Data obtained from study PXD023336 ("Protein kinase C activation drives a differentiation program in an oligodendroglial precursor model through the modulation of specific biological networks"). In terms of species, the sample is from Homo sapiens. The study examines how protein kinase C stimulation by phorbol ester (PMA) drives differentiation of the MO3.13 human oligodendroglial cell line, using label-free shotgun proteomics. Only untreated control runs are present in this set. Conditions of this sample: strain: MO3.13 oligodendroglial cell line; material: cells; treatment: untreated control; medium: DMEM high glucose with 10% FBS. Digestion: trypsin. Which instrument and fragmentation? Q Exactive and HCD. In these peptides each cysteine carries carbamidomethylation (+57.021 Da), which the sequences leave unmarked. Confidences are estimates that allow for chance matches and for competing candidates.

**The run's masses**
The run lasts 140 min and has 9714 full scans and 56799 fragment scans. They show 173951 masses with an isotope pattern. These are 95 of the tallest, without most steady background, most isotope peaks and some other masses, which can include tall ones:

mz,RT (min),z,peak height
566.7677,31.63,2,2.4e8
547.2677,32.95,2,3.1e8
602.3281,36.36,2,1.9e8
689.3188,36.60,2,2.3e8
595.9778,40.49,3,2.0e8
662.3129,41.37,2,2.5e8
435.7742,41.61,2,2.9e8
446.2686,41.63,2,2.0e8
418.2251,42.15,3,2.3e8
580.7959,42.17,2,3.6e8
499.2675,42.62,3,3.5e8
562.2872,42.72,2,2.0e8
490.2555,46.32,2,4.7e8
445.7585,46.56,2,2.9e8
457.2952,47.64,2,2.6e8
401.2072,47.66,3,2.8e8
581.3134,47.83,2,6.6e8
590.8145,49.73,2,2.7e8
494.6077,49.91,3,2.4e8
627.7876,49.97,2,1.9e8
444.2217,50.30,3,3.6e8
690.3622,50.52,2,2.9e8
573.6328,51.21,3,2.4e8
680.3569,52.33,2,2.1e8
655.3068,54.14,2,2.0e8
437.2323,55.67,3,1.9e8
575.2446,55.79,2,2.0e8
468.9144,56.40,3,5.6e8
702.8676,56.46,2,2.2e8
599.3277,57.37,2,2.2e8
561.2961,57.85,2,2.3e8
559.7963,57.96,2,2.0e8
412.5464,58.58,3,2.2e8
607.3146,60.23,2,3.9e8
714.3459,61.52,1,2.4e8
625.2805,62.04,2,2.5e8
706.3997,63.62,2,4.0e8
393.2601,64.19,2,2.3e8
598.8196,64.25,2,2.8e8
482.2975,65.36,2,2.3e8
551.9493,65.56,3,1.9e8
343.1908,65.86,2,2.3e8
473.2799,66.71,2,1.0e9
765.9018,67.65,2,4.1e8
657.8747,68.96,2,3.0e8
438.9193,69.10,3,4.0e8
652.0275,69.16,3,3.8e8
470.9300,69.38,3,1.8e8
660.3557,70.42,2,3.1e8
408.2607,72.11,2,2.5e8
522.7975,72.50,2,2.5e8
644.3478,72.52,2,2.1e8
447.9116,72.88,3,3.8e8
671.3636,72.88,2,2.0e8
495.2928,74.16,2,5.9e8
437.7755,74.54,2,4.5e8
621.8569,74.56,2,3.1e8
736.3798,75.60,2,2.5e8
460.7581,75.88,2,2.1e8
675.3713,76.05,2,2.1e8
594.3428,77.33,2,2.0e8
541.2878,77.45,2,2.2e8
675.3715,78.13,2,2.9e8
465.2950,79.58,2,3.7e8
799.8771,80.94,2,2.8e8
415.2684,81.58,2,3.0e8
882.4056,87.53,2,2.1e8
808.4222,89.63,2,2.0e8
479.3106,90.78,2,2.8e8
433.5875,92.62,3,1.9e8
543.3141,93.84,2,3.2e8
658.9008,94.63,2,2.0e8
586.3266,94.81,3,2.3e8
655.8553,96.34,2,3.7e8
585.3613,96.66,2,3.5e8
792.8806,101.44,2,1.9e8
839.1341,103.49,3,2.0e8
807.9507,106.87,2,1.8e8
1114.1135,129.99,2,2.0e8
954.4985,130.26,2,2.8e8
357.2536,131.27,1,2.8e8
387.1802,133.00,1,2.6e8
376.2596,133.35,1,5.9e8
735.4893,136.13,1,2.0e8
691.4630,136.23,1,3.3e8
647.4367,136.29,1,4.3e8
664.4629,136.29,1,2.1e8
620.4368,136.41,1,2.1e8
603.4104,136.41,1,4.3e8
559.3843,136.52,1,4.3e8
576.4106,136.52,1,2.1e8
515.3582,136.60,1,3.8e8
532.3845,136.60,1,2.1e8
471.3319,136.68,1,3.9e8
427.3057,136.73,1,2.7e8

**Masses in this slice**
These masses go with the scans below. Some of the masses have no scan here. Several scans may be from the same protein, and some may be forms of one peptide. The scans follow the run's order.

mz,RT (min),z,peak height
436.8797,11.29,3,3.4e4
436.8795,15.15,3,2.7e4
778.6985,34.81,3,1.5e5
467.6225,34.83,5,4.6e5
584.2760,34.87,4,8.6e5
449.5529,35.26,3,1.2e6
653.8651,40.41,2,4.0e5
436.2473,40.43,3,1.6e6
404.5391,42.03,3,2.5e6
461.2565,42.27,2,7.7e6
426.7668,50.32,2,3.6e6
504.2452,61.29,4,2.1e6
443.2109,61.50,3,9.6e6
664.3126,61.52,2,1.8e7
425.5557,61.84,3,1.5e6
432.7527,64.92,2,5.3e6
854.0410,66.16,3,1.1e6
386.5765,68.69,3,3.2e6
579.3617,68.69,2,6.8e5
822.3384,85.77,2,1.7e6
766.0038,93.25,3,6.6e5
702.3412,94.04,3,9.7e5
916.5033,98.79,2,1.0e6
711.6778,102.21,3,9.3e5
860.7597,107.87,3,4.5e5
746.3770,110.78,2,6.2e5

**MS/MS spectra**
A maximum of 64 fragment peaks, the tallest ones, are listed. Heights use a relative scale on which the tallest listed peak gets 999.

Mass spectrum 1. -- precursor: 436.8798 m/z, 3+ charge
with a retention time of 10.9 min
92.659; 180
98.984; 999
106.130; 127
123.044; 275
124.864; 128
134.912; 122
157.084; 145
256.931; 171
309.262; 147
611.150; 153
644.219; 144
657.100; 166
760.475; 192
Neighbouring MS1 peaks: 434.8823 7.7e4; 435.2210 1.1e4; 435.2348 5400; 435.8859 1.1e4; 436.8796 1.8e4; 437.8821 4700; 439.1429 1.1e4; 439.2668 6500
Sequences that fit:
1) DEELFQMQIR (uncertain, 60%)
Protein: Protein NDNF (NDNF, Q8TB73), if the peptide is right
Marked peaks: -

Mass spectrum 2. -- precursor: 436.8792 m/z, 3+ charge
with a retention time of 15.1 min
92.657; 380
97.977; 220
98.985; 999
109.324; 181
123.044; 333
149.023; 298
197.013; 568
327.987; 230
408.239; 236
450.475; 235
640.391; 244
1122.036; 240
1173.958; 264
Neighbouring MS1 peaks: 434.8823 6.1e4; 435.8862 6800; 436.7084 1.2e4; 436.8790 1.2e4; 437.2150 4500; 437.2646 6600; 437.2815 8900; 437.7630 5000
Sequences that fit:
1) DEELFQMQIR (uncertain, 60%)
Protein: Protein NDNF (NDNF, Q8TB73), if the peptide is right
Marked peaks: -

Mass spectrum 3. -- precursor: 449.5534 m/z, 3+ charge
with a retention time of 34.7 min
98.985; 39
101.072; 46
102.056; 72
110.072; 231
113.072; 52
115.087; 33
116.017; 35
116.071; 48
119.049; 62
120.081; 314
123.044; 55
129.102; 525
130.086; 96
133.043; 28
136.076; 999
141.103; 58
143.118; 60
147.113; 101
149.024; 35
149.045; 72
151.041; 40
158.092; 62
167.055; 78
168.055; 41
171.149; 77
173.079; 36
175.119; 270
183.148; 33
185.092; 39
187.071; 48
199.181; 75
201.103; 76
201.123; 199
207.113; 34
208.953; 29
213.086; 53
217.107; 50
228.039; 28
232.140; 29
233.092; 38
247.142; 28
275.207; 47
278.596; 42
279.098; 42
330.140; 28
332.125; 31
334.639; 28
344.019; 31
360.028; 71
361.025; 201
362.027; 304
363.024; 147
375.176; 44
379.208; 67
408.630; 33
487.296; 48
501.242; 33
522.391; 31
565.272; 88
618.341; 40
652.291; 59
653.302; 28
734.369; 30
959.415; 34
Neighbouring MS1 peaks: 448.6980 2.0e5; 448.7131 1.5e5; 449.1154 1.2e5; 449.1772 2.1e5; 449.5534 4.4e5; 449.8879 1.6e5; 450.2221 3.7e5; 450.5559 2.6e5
Sequences that fit: none found

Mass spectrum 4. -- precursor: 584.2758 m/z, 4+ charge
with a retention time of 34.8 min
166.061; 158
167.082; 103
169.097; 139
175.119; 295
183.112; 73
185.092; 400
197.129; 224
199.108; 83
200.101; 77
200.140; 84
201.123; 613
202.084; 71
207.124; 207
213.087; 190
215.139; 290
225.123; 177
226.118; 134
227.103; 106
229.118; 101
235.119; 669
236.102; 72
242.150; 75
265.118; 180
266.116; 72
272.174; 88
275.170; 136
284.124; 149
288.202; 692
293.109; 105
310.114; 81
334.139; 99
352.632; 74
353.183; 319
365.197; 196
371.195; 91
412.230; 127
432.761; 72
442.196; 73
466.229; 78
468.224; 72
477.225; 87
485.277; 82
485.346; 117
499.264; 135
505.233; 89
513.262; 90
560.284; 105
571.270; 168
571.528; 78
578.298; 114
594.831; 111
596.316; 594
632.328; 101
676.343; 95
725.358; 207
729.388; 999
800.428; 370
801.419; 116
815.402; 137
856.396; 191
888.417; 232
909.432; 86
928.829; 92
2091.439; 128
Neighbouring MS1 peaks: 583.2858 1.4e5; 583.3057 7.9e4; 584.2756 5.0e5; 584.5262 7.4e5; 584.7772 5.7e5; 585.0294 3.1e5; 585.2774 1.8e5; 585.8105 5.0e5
Sequences that fit:
1) DPAGMPHPETGKDLYEPSHGAK (probable, 90%)
Protein: Bifunctional 3'-phosphoadenosine 5'-phosphosulfate synthase 1 (PAPSS1, O43252)
Marked peaks:
| m/z | ion |
|---|---|
| 275.170 | y3 |
| 412.230 | y4 |
| 499.264 | y5 |
| 596.316 | y6 |
| 725.358 | y7 |
| 888.417 | y8 |
| 213.087 | b2 |
| 284.124 | b3 |
| 200.140 | y2-H2O |
| 201.123 | y2-NH3 |
| 578.298 | y6-H2O |
| 266.116 | b3-H2O |
| 185.092 | a2 |
| 226.118 | internal-PAG |

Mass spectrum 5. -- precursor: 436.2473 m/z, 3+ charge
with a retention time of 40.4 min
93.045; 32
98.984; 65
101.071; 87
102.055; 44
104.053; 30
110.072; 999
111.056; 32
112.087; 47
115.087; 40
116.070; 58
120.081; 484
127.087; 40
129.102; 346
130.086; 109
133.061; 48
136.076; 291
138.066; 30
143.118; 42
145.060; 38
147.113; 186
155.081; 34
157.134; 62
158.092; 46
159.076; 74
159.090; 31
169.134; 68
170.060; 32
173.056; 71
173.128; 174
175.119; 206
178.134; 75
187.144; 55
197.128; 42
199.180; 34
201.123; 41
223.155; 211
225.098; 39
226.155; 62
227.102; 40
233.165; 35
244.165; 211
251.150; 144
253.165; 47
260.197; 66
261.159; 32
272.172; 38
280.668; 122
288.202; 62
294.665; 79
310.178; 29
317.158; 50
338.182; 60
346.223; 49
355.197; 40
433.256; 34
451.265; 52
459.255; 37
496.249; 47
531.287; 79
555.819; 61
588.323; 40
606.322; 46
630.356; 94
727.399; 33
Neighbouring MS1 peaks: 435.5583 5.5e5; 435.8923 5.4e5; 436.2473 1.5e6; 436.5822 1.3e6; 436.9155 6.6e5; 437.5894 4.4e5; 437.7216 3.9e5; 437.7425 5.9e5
Sequences that fit:
1) HIISHLFSQPK (secure, 99%)
Protein: Nuclear pore complex protein Nup160 (NUP160, Q12769)
Marked peaks:
| m/z | ion |
|---|---|
| 147.113 | y1 |
| 244.165 | y2 |
| 459.255 | y4 |
| 606.322 | y5 |
| 251.150 | b2 |
| 451.265 | b4 |
| 588.323 | b5 |
| 294.665 | b5^2 |
| 129.102 | y1-H2O |
| 130.086 | y1-NH3 |
| 226.155 | y2-H2O |
| 355.197 | y3-NH3 |
| 346.223 | b3-H2O |
| 433.256 | b4-H2O |
| 223.155 | a2 |
| 173.128 | internal-IS-CO |
| 201.123 | internal-IS |
| 225.098 | internal-SH |
| 233.165 | internal-LF-CO |
| 261.159 | internal-LF |
| 338.182 | internal-ISH |
| 101.071 | imm. Q |
| 110.072 | imm. H |
| 120.081 | imm. F |

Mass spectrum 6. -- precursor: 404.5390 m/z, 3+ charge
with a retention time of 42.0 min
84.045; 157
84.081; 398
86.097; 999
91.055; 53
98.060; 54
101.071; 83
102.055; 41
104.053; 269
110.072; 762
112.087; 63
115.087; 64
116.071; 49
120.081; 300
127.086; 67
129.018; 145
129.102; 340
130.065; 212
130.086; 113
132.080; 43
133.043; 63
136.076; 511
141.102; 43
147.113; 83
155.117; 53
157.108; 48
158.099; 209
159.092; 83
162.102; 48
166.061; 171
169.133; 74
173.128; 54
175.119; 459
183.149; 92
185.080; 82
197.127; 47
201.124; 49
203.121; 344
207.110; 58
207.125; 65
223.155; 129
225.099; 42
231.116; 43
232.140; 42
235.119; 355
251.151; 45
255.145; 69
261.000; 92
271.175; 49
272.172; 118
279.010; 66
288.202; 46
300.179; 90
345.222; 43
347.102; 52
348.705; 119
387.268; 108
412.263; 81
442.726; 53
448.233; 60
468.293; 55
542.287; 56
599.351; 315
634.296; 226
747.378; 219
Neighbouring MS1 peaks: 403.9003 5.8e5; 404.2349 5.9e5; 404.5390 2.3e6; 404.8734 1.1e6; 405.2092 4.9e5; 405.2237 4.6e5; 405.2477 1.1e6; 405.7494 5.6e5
Sequences that fit:
1) MVPHIGECLR (secure, 99%)
Protein: Chondroitin sulfate synthase 3 (CHSY3, Q70JA7)
Marked peaks:
| m/z | ion |
|---|---|
| 175.119 | y1 |
| 288.202 | y2 |
| 448.233 | y3 |
| 634.296 | y5 |
| 747.378 | y6 |
| 442.726 | y7^2 |
| 231.116 | b2 |
| 157.108 | y1-H2O |
| 271.175 | y2-NH3 |
| 203.121 | a2 |
| 347.102 | internal-GEC |
| 84.045 | imm. E-H2O |
| 86.097 | imm. L/I |
| 102.055 | imm. E |
| 104.053 | imm. M |
| 110.072 | imm. H |
| 112.087 | imm. R-NH3 |
| 133.043 | imm. C(cam) |

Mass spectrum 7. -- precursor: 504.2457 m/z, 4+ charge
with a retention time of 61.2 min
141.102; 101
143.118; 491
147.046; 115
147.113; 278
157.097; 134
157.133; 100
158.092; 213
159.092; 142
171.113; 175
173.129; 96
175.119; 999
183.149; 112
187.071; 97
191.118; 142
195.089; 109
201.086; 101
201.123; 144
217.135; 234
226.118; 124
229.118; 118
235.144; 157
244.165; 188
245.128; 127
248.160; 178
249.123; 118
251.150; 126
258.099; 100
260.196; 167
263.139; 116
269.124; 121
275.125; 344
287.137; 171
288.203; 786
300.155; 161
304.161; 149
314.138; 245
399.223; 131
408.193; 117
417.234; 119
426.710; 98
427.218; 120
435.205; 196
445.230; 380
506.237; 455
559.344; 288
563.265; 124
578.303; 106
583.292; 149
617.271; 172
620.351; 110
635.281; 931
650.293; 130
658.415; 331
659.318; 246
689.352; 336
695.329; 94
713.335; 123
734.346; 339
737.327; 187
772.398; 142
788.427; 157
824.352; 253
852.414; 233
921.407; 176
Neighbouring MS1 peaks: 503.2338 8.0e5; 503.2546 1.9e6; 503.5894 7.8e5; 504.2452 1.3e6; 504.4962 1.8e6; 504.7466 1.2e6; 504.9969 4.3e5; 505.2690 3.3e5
Sequences that fit:
1) HHGIPFYVAAPSSSCDLR (secure, 99%)
Protein: Methylthioribose-1-phosphate isomerase (MRI1, Q9BV20)
Marked peaks:
| m/z | ion |
|---|---|
| 175.119 | y1 |
| 288.203 | y2 |
| 563.265 | y4 |
| 650.293 | y5 |
| 737.327 | y6 |
| 824.352 | y7 |
| 921.407 | y8 |
| 275.125 | b2 |
| 445.230 | b4 |
| 689.352 | b6 |
| 852.414 | b7 |
| 426.710 | b7^2 |
| 158.092 | y1-NH3 |
| 314.138 | b3-H2O |
| 427.218 | b4-H2O |
| 417.234 | a4 |
| 408.193 | internal-PFY |

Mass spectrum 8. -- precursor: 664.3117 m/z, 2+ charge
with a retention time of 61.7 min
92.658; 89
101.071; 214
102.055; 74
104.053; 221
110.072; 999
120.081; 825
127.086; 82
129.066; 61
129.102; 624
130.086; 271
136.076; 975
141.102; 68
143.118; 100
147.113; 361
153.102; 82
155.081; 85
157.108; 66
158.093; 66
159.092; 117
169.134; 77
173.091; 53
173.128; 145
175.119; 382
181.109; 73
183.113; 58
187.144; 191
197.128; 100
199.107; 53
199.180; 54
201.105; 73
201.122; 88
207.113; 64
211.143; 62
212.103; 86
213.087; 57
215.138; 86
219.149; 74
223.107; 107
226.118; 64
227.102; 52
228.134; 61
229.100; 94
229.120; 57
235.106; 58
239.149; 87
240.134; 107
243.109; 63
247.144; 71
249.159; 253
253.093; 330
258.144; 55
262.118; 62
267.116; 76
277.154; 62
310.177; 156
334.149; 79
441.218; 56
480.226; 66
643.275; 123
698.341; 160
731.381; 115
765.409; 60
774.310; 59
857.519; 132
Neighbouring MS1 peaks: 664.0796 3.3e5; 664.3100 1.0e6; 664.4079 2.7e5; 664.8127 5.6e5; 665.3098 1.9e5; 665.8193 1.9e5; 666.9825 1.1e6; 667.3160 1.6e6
Sequences that fit:
1) HDVGAYMLMYK (secure, 99%)
Protein: DNA-dependent protein kinase catalytic subunit (PRKDC, P78527)
Marked peaks:
| m/z | ion |
|---|---|
| 147.113 | y1 |
| 310.177 | y2 |
| 441.218 | y3 |
| 253.093 | b2 |
| 480.226 | b5 |
| 643.275 | b6 |
| 774.310 | b7 |
| 129.102 | y1-H2O |
| 130.086 | y1-NH3 |
| 334.149 | b3-H2O |
| 228.134 | internal-VGA |
| 104.053 | imm. M |
| 110.072 | imm. H |
| 136.076 | imm. Y |

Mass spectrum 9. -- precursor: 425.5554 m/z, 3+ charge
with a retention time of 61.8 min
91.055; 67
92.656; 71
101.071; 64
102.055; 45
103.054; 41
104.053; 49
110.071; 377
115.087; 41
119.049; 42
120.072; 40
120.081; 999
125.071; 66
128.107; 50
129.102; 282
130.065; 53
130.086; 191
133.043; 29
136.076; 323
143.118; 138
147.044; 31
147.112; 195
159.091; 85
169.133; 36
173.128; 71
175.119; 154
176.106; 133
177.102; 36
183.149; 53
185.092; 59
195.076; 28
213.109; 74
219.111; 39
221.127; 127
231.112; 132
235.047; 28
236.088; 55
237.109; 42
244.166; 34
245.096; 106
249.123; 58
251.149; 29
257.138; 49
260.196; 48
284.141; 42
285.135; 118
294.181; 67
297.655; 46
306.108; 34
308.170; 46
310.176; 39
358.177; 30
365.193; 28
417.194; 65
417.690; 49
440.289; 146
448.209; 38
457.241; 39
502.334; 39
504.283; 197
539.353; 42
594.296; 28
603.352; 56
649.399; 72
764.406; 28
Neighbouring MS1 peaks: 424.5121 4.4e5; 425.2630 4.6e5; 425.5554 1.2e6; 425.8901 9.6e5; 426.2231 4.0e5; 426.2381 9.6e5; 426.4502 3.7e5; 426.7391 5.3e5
Sequences that fit:
1) DPQGLGLHFYK (secure, 99%)
Protein: Nuclear pore complex protein Nup155 (NUP155, O75694)
Marked peaks:
| m/z | ion |
|---|---|
| 147.112 | y1 |
| 310.176 | y2 |
| 457.241 | y3 |
| 594.296 | y4 |
| 297.655 | y4^2 |
| 764.406 | y6 |
| 129.102 | y1-H2O |
| 130.086 | y1-NH3 |
| 195.076 | b2-H2O |
| 185.092 | a2 |
| 308.170 | internal-GLH |
| 101.071 | imm. Q |
| 110.071 | imm. H |
| 120.081 | imm. F |
| 136.076 | imm. Y |

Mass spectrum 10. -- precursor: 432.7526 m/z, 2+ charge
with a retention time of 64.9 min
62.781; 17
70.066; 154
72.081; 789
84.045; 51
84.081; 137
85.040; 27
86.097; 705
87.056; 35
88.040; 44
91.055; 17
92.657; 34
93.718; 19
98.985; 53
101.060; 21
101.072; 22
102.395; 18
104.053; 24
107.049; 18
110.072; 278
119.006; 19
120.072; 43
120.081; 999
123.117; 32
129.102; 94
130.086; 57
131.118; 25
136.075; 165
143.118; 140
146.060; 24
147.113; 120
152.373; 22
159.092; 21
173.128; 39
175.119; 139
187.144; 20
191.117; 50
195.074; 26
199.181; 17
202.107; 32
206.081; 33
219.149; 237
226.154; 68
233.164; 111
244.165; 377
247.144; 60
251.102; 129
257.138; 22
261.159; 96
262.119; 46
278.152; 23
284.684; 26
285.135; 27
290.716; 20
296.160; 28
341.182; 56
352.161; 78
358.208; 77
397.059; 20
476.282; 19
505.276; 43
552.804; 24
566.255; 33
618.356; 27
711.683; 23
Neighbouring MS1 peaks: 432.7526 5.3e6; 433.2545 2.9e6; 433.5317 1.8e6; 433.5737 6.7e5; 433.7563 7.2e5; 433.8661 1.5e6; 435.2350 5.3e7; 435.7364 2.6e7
Sequences that fit:
1) VFIFNPK (secure, 99%)
Protein: Kelch-like protein 41 (KLHL41, O60662)
Marked peaks:
| m/z | ion |
|---|---|
| 147.113 | y1 |
| 244.165 | y2 |
| 358.208 | y3 |
| 505.276 | y4 |
| 618.356 | y5 |
| 247.144 | b2 |
| 129.102 | y1-H2O |
| 130.086 | y1-NH3 |
| 226.154 | y2-H2O |
| 341.182 | y3-NH3 |
| 219.149 | a2 |
| 233.164 | internal-FI-CO |
| 261.159 | internal-FI |
| 262.119 | internal-FN |
| 70.066 | imm. P |
| 72.081 | imm. V |
| 84.081 | imm. K-NH3 |
| 86.097 | imm. L/I |
| 87.056 | imm. N |
| 120.081 | imm. F |

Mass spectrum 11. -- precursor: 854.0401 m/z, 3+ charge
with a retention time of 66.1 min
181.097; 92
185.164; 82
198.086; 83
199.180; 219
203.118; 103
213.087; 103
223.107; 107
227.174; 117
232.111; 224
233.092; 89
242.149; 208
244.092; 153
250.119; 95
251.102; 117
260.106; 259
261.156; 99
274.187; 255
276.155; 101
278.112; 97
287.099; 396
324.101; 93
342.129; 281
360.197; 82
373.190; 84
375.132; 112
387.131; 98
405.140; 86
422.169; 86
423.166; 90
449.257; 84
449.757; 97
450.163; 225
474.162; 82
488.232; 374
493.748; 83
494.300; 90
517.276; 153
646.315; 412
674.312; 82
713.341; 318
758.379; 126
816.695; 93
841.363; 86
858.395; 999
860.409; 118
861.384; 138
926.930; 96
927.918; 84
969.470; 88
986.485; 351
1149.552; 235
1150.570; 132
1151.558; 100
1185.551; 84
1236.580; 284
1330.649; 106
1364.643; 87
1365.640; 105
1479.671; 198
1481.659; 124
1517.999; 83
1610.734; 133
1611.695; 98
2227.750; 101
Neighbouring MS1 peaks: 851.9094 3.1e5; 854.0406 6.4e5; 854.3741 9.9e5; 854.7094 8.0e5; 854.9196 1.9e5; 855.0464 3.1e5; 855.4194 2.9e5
Sequences that fit:
1) N[Deamidated]GNYCVLQMDQSYKPDENEVR (favoured, 75%)
2) NGN[Deamidated]YCVLQMDQSYKPDENEVR (outside chance, 20%)
The site of the modification is ambiguous.
Protein: Bifunctional purine biosynthesis protein ATIC (ATIC, P31939)
Marked peaks under the best match:
| m/z | ion |
|---|---|
| 274.187 | y2 |
| 517.276 | y4 |
| 646.315 | y5 |
| 858.395 | y7 |
| 986.485 | y8 |
| 493.748 | y8^2 |
| 1149.552 | y9 |
| 1236.580 | y10 |
| 1364.643 | y11 |
| 1479.671 | y12 |
| 287.099 | b3 |
| 450.163 | b4 |
| 841.363 | y7-NH3 |
| 969.470 | y8-NH3 |
| 674.312 | y11-NH3^2 |
| 422.169 | a4 |
| 213.087 | internal-PD |
| 223.107 | internal-SY-CO |
| 232.111 | internal-CV-CO |
| 233.092 | internal-SY-H2O |
| 242.149 | internal-LQ |
| 244.092 | internal-DQ |
| 250.119 | internal-NY-CO |
| 251.102 | internal-SY |
| 260.106 | internal-CV |
| 278.112 | internal-NY |
| 324.101 | internal-YC |
| 342.129 | internal-PDE |
| 373.190 | internal-CVL |
| 375.132 | internal-QMD |
| 423.166 | internal-YCV |
| 1365.640 | y11 M+1 |

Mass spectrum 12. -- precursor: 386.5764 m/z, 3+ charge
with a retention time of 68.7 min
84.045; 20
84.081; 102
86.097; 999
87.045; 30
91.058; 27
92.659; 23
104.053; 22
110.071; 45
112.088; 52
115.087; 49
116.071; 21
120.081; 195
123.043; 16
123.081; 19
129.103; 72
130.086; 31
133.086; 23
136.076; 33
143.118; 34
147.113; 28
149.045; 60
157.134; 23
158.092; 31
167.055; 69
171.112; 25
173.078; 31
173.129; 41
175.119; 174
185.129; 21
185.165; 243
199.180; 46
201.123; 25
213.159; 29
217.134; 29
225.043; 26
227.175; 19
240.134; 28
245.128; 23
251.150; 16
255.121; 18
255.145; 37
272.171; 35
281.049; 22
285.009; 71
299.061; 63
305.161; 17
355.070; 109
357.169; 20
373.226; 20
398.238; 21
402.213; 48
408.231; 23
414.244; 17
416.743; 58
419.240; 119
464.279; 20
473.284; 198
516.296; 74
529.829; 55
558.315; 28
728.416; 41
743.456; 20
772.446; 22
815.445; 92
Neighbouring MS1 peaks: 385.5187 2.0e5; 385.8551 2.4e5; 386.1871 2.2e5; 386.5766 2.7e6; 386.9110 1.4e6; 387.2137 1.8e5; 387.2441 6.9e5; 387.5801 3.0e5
Sequences that fit:
1) VILSGLRPFR (secure, 99%)
Protein: Chondroitin sulfate synthase 3 (CHSY3, Q70JA7)
Marked peaks:
| m/z | ion |
|---|---|
| 175.119 | y1 |
| 419.240 | y3 |
| 373.226 | y6^2 |
| 416.743 | y7^2 |
| 473.284 | y8^2 |
| 529.829 | y9^2 |
| 213.159 | b2 |
| 158.092 | y1-NH3 |
| 305.161 | y2-NH3 |
| 402.213 | y3-NH3 |
| 558.315 | y4-NH3 |
| 728.416 | y6-NH3 |
| 815.445 | y7-NH3 |
| 408.231 | y7-NH3^2 |
| 464.279 | y8-H2O^2 |
| 185.165 | a2 |
| 143.118 | internal-GL-CO |
| 171.112 | internal-GL |
| 173.129 | internal-LS-CO |
| 199.180 | internal-IL-CO |
| 201.123 | internal-LS |
| 217.134 | internal-PF-CO |
| 227.175 | internal-IL |
| 245.128 | internal-PF |
| 414.244 | internal-SGLR |
| 86.097 | imm. L/I |
| 112.088 | imm. R-NH3 |
| 120.081 | imm. F |

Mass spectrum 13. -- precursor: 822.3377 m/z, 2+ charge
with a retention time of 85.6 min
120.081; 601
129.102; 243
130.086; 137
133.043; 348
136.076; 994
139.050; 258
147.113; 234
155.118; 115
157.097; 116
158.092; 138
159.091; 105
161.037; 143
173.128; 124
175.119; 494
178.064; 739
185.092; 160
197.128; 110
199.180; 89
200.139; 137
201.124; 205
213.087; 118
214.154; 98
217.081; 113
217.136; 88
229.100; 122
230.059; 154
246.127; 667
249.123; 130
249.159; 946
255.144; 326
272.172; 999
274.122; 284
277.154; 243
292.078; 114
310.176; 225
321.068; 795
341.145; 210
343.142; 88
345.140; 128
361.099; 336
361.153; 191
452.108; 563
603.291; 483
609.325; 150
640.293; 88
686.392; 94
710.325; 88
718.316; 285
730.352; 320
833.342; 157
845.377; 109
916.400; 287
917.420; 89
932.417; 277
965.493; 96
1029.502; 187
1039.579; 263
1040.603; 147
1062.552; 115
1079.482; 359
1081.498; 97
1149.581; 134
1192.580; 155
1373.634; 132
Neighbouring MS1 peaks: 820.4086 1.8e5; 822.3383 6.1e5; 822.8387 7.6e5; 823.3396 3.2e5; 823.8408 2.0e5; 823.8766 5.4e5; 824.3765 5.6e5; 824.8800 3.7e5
Sequences that fit:
1) CCMLFVDDMAEPR (secure, 99%)
Protein: Cell cycle and apoptosis regulator protein 2 (CCAR2, Q8N163)
Marked peaks:
| m/z | ion |
|---|---|
| 175.119 | y1 |
| 272.172 | y2 |
| 603.291 | y5 |
| 718.316 | y6 |
| 833.342 | y7 |
| 932.417 | y8 |
| 1079.482 | y9 |
| 321.068 | b2 |
| 452.108 | b3 |
| 158.092 | y1-NH3 |
| 255.144 | y2-NH3 |
| 133.043 | a1 |
| 120.081 | imm. F |

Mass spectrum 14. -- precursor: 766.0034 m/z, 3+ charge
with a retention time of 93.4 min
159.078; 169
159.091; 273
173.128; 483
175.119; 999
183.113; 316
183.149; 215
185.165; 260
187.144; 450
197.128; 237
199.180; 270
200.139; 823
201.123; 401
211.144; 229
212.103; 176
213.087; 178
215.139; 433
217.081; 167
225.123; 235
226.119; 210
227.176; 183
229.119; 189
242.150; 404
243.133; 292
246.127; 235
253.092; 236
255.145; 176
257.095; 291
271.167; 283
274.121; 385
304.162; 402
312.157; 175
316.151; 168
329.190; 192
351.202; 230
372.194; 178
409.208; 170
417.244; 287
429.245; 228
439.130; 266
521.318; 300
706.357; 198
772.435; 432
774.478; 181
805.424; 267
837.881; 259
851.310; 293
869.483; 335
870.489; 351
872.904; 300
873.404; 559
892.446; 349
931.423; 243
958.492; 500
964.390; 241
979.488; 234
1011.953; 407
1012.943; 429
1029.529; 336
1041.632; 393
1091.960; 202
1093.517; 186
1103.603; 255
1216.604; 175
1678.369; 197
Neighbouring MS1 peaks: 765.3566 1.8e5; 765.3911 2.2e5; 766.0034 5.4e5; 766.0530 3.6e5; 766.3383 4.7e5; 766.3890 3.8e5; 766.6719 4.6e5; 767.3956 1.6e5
Sequences that fit:
1) LCYDAFTENMAGENQLLER, carrying a sodium ion in place of a proton (+21.982 Da) at an undetermined site (probable, 90%)
Protein: DNA-dependent protein kinase catalytic subunit (PRKDC, P78527)
Marked peaks:
| m/z | ion |
|---|---|
| 175.119 | y1 |
| 304.162 | y2 |
| 417.244 | y3 |
| 772.435 | y6 |
| 958.492 | y8 |
| 1029.529 | y9 |
| 872.904 | y15^2 |
| 1011.953 | y17^2 |
| 1091.960 | y18^2 |
| 274.121 | b2 |
| 246.127 | a2 |
| 439.130 | internal-CYD |
| 873.404 | y15^2 M+1 |

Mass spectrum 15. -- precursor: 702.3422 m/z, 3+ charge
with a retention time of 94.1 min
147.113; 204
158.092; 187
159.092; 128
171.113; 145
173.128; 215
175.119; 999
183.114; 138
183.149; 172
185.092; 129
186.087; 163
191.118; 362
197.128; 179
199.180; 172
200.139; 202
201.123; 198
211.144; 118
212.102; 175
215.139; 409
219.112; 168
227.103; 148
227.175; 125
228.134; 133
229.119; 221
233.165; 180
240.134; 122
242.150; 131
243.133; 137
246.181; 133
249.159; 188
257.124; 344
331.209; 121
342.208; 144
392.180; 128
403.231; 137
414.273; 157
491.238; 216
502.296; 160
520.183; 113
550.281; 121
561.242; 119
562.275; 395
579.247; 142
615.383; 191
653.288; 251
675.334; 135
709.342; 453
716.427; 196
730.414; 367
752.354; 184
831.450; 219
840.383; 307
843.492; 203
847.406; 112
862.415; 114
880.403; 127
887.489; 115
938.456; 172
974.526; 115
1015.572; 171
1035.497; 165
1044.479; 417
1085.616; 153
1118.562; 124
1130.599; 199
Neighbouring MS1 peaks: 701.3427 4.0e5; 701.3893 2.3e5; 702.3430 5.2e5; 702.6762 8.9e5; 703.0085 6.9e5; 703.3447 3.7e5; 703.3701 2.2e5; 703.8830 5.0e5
Sequences that fit:
1) AANIPEHNTIGFMFACVGR (secure, 99%)
Protein: F-box only protein 22 (FBXO22, Q8NEZ5)
Marked peaks:
| m/z | ion |
|---|---|
| 175.119 | y1 |
| 331.209 | y3 |
| 491.238 | y4 |
| 562.275 | y5 |
| 709.342 | y6 |
| 840.383 | y7 |
| 1044.479 | y9 |
| 257.124 | b3 |
| 847.406 | b8 |
| 1118.562 | b11 |
| 158.092 | y1-NH3 |

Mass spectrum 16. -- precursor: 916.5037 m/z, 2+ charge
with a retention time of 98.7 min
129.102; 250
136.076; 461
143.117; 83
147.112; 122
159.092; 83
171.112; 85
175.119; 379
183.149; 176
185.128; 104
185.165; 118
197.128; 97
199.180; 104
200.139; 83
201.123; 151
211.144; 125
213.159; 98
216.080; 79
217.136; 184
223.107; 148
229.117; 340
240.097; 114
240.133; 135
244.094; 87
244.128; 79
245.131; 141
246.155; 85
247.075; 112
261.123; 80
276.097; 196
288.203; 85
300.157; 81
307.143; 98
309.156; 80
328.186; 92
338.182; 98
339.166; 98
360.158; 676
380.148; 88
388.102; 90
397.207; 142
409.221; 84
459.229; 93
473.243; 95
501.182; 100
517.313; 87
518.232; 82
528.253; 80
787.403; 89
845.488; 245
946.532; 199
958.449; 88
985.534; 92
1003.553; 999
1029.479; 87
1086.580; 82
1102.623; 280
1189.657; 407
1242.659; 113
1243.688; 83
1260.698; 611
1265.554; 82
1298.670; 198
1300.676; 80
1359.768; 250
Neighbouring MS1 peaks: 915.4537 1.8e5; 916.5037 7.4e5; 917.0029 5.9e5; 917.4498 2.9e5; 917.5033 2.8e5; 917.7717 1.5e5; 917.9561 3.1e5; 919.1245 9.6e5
Sequences that fit:
1) LDMLVASVGTGGTITGIAR (secure, 99%)
Protein: Cystathionine beta-synthase (CBS, P35520)
Marked peaks:
| m/z | ion |
|---|---|
| 175.119 | y1 |
| 246.155 | y2 |
| 517.313 | y5 |
| 845.488 | y9 |
| 946.532 | y10 |
| 1003.553 | y11 |
| 1102.623 | y12 |
| 1189.657 | y13 |
| 1260.698 | y14 |
| 1359.768 | y15 |
| 229.117 | b2 |
| 360.158 | b3 |
| 473.243 | b4 |
| 985.534 | y11-H2O |
| 1242.659 | y14-H2O |
| 1243.688 | y14-NH3 |
| 201.123 | a2 |
| 143.117 | internal-VA-CO |
| 171.112 | internal-VA |
| 185.128 | internal-IA |
| 185.165 | internal-LV-CO |
| 213.159 | internal-LV |
| 217.136 | internal-ML-CO |
| 244.128 | internal-SVG |
| 245.131 | internal-ML |
| 247.075 | internal-DM |
| 459.229 | internal-DMLV |

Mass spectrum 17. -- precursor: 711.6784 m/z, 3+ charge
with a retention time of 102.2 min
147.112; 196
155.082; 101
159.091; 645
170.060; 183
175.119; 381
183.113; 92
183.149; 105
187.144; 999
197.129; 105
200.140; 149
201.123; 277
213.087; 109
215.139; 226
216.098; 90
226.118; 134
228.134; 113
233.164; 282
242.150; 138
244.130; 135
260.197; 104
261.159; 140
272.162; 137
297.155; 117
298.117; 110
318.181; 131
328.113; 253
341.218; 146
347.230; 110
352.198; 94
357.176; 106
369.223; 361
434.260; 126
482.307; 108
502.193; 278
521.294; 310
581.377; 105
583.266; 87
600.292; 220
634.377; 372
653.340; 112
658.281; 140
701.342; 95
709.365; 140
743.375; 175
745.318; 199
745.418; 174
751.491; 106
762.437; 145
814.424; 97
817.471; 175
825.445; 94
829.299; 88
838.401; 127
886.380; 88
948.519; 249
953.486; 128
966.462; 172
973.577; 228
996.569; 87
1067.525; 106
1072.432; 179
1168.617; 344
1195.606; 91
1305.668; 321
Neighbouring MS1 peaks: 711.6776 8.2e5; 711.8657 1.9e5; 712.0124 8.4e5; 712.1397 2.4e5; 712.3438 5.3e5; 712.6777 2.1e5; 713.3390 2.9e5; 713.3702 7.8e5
Sequences that fit:
1) KDPTGMDPDDIWQLSSSLK (secure, 99%)
Protein: Signal peptidase complex subunit 2 (SPCS2, Q15005)
Marked peaks:
| m/z | ion |
|---|---|
| 147.112 | y1 |
| 260.197 | y2 |
| 347.230 | y3 |
| 434.260 | y4 |
| 521.294 | y5 |
| 634.377 | y6 |
| 762.437 | y7 |
| 948.519 | y8 |
| 244.130 | b2 |
| 745.318 | b7 |
| 1072.432 | b10 |
| 745.418 | y7-NH3 |
| 743.375 | y13-H2O^2 |
| 226.118 | b2-H2O |
| 328.113 | internal-DPD |
| 159.091 | imm. W |

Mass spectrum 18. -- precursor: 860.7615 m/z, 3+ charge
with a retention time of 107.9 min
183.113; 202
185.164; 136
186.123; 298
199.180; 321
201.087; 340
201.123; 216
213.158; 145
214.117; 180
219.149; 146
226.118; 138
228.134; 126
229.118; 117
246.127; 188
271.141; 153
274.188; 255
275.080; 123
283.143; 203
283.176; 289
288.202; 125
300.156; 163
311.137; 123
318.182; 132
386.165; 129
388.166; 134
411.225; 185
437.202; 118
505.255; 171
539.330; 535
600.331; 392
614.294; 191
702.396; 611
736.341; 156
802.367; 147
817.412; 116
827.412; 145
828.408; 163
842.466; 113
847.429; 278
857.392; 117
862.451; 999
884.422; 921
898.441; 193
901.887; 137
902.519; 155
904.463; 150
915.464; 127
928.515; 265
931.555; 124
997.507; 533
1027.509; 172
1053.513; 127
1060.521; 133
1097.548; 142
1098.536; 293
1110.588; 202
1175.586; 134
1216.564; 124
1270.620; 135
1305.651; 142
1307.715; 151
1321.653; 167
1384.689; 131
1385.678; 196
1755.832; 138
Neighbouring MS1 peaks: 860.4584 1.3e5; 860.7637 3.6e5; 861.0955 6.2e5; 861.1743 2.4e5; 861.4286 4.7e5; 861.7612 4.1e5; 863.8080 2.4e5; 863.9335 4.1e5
Sequences that fit:
1) LINYHQEQAVNCLLGNVFYER (probable, 90%)
Protein: Glycogen debranching enzyme (AGL, P35573)
Marked peaks:
| m/z | ion |
|---|---|
| 614.294 | y4 |
| 827.412 | y6 |
| 884.422 | y7 |
| 997.507 | y8 |
| 1110.588 | y9 |
| 1270.620 | y10 |
| 1384.689 | y11 |
| 898.441 | b7 |
| 1097.548 | b9 |
| 199.180 | a2 |
| 271.141 | internal-GNV |
| 386.165 | internal-QEQ |
| 388.166 | internal-NCL |

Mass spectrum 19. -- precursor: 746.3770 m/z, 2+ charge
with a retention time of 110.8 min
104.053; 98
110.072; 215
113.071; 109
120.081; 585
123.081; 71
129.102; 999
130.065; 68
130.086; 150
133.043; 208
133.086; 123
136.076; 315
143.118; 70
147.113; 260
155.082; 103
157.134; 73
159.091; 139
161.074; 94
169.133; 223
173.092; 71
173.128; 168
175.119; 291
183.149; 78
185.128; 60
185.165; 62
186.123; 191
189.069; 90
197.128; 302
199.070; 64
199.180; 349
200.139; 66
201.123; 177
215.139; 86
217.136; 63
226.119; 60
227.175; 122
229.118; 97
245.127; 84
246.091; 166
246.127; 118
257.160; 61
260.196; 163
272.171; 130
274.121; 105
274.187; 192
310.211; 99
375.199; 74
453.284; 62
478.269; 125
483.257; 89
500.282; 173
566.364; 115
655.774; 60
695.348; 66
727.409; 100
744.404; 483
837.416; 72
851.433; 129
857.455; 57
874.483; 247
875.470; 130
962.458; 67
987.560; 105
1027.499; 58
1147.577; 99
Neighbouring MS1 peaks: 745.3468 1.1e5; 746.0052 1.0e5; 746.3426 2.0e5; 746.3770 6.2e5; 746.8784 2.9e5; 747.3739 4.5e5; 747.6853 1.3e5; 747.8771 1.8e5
Sequences that fit:
1) GMGVCLFNLPEVR (secure, 99%)
Protein: Disintegrin and metalloproteinase domain-containing protein 12 (ADAM12, O43184)
Marked peaks:
| m/z | ion |
|---|---|
| 175.119 | y1 |
| 274.187 | y2 |
| 500.282 | y4 |
| 727.409 | y6 |
| 874.483 | y7 |
| 987.560 | y8 |
| 189.069 | b2 |
| 246.091 | b3 |
| 257.160 | y2-NH3 |
| 483.257 | y4-NH3 |
| 857.455 | y7-NH3 |
| 161.074 | a2 |
| 104.053 | imm. M |
| 120.081 | imm. F |
| 133.043 | imm. C(cam) |

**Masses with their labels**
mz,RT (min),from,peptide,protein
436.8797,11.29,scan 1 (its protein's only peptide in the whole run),DEELFQMQIR (uncertain),"NDNF, if the peptide is right (rests on one peptide)"
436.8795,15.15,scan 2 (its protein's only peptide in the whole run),DEELFQMQIR (uncertain),"NDNF, if the peptide is right (rests on one peptide)"
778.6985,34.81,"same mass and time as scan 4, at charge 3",DPAGMPHPETGKDLYEPSHGAK,PAPSS1
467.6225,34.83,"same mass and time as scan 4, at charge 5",DPAGMPHPETGKDLYEPSHGAK,PAPSS1
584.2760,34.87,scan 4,DPAGMPHPETGKDLYEPSHGAK,PAPSS1
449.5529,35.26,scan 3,unlabelled,-
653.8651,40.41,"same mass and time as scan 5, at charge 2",HIISHLFSQPK,NUP160
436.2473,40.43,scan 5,HIISHLFSQPK,NUP160
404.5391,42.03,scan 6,MVPHIGECLR,CHSY3
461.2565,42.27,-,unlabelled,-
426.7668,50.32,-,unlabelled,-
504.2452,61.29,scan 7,HHGIPFYVAAPSSSCDLR,MRI1
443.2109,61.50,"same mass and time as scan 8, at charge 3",HDVGAYMLMYK,PRKDC
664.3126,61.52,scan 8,HDVGAYMLMYK,PRKDC
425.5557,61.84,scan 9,DPQGLGLHFYK,NUP155
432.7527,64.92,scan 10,VFIFNPK,KLHL41
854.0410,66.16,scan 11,N[Deamidated]GNYCVLQMDQSYKPDENEVR (site uncertain),ATIC
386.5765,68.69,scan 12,VILSGLRPFR,CHSY3
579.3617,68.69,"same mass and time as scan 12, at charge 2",VILSGLRPFR,CHSY3
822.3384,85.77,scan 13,CCMLFVDDMAEPR,CCAR2
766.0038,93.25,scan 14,"LCYDAFTENMAGENQLLER and a sodium ion in place of a proton (+21.982 Da), position not fixed by the fragments",PRKDC
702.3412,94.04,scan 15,AANIPEHNTIGFMFACVGR,FBXO22
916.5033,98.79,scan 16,LDMLVASVGTGGTITGIAR,CBS
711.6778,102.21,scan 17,KDPTGMDPDDIWQLSSSLK,SPCS2
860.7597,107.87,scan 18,LINYHQEQAVNCLLGNVFYER,AGL
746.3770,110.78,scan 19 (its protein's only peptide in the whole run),GMGVCLFNLPEVR,ADAM12 (rests on one peptide)

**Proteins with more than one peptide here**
- Scans 6 and 12: 2 peptides of Chondroitin sulfate synthase 3 (CHSY3, Q70JA7). These scans cover residues 325-334 and 814-823 of its 882 residues.
- Scans 8 and 14: 2 peptides of DNA-dependent protein kinase catalytic subunit (PRKDC, P78527). These scans cover residues 1918-1936 and 3850-3860 of its 4128 residues.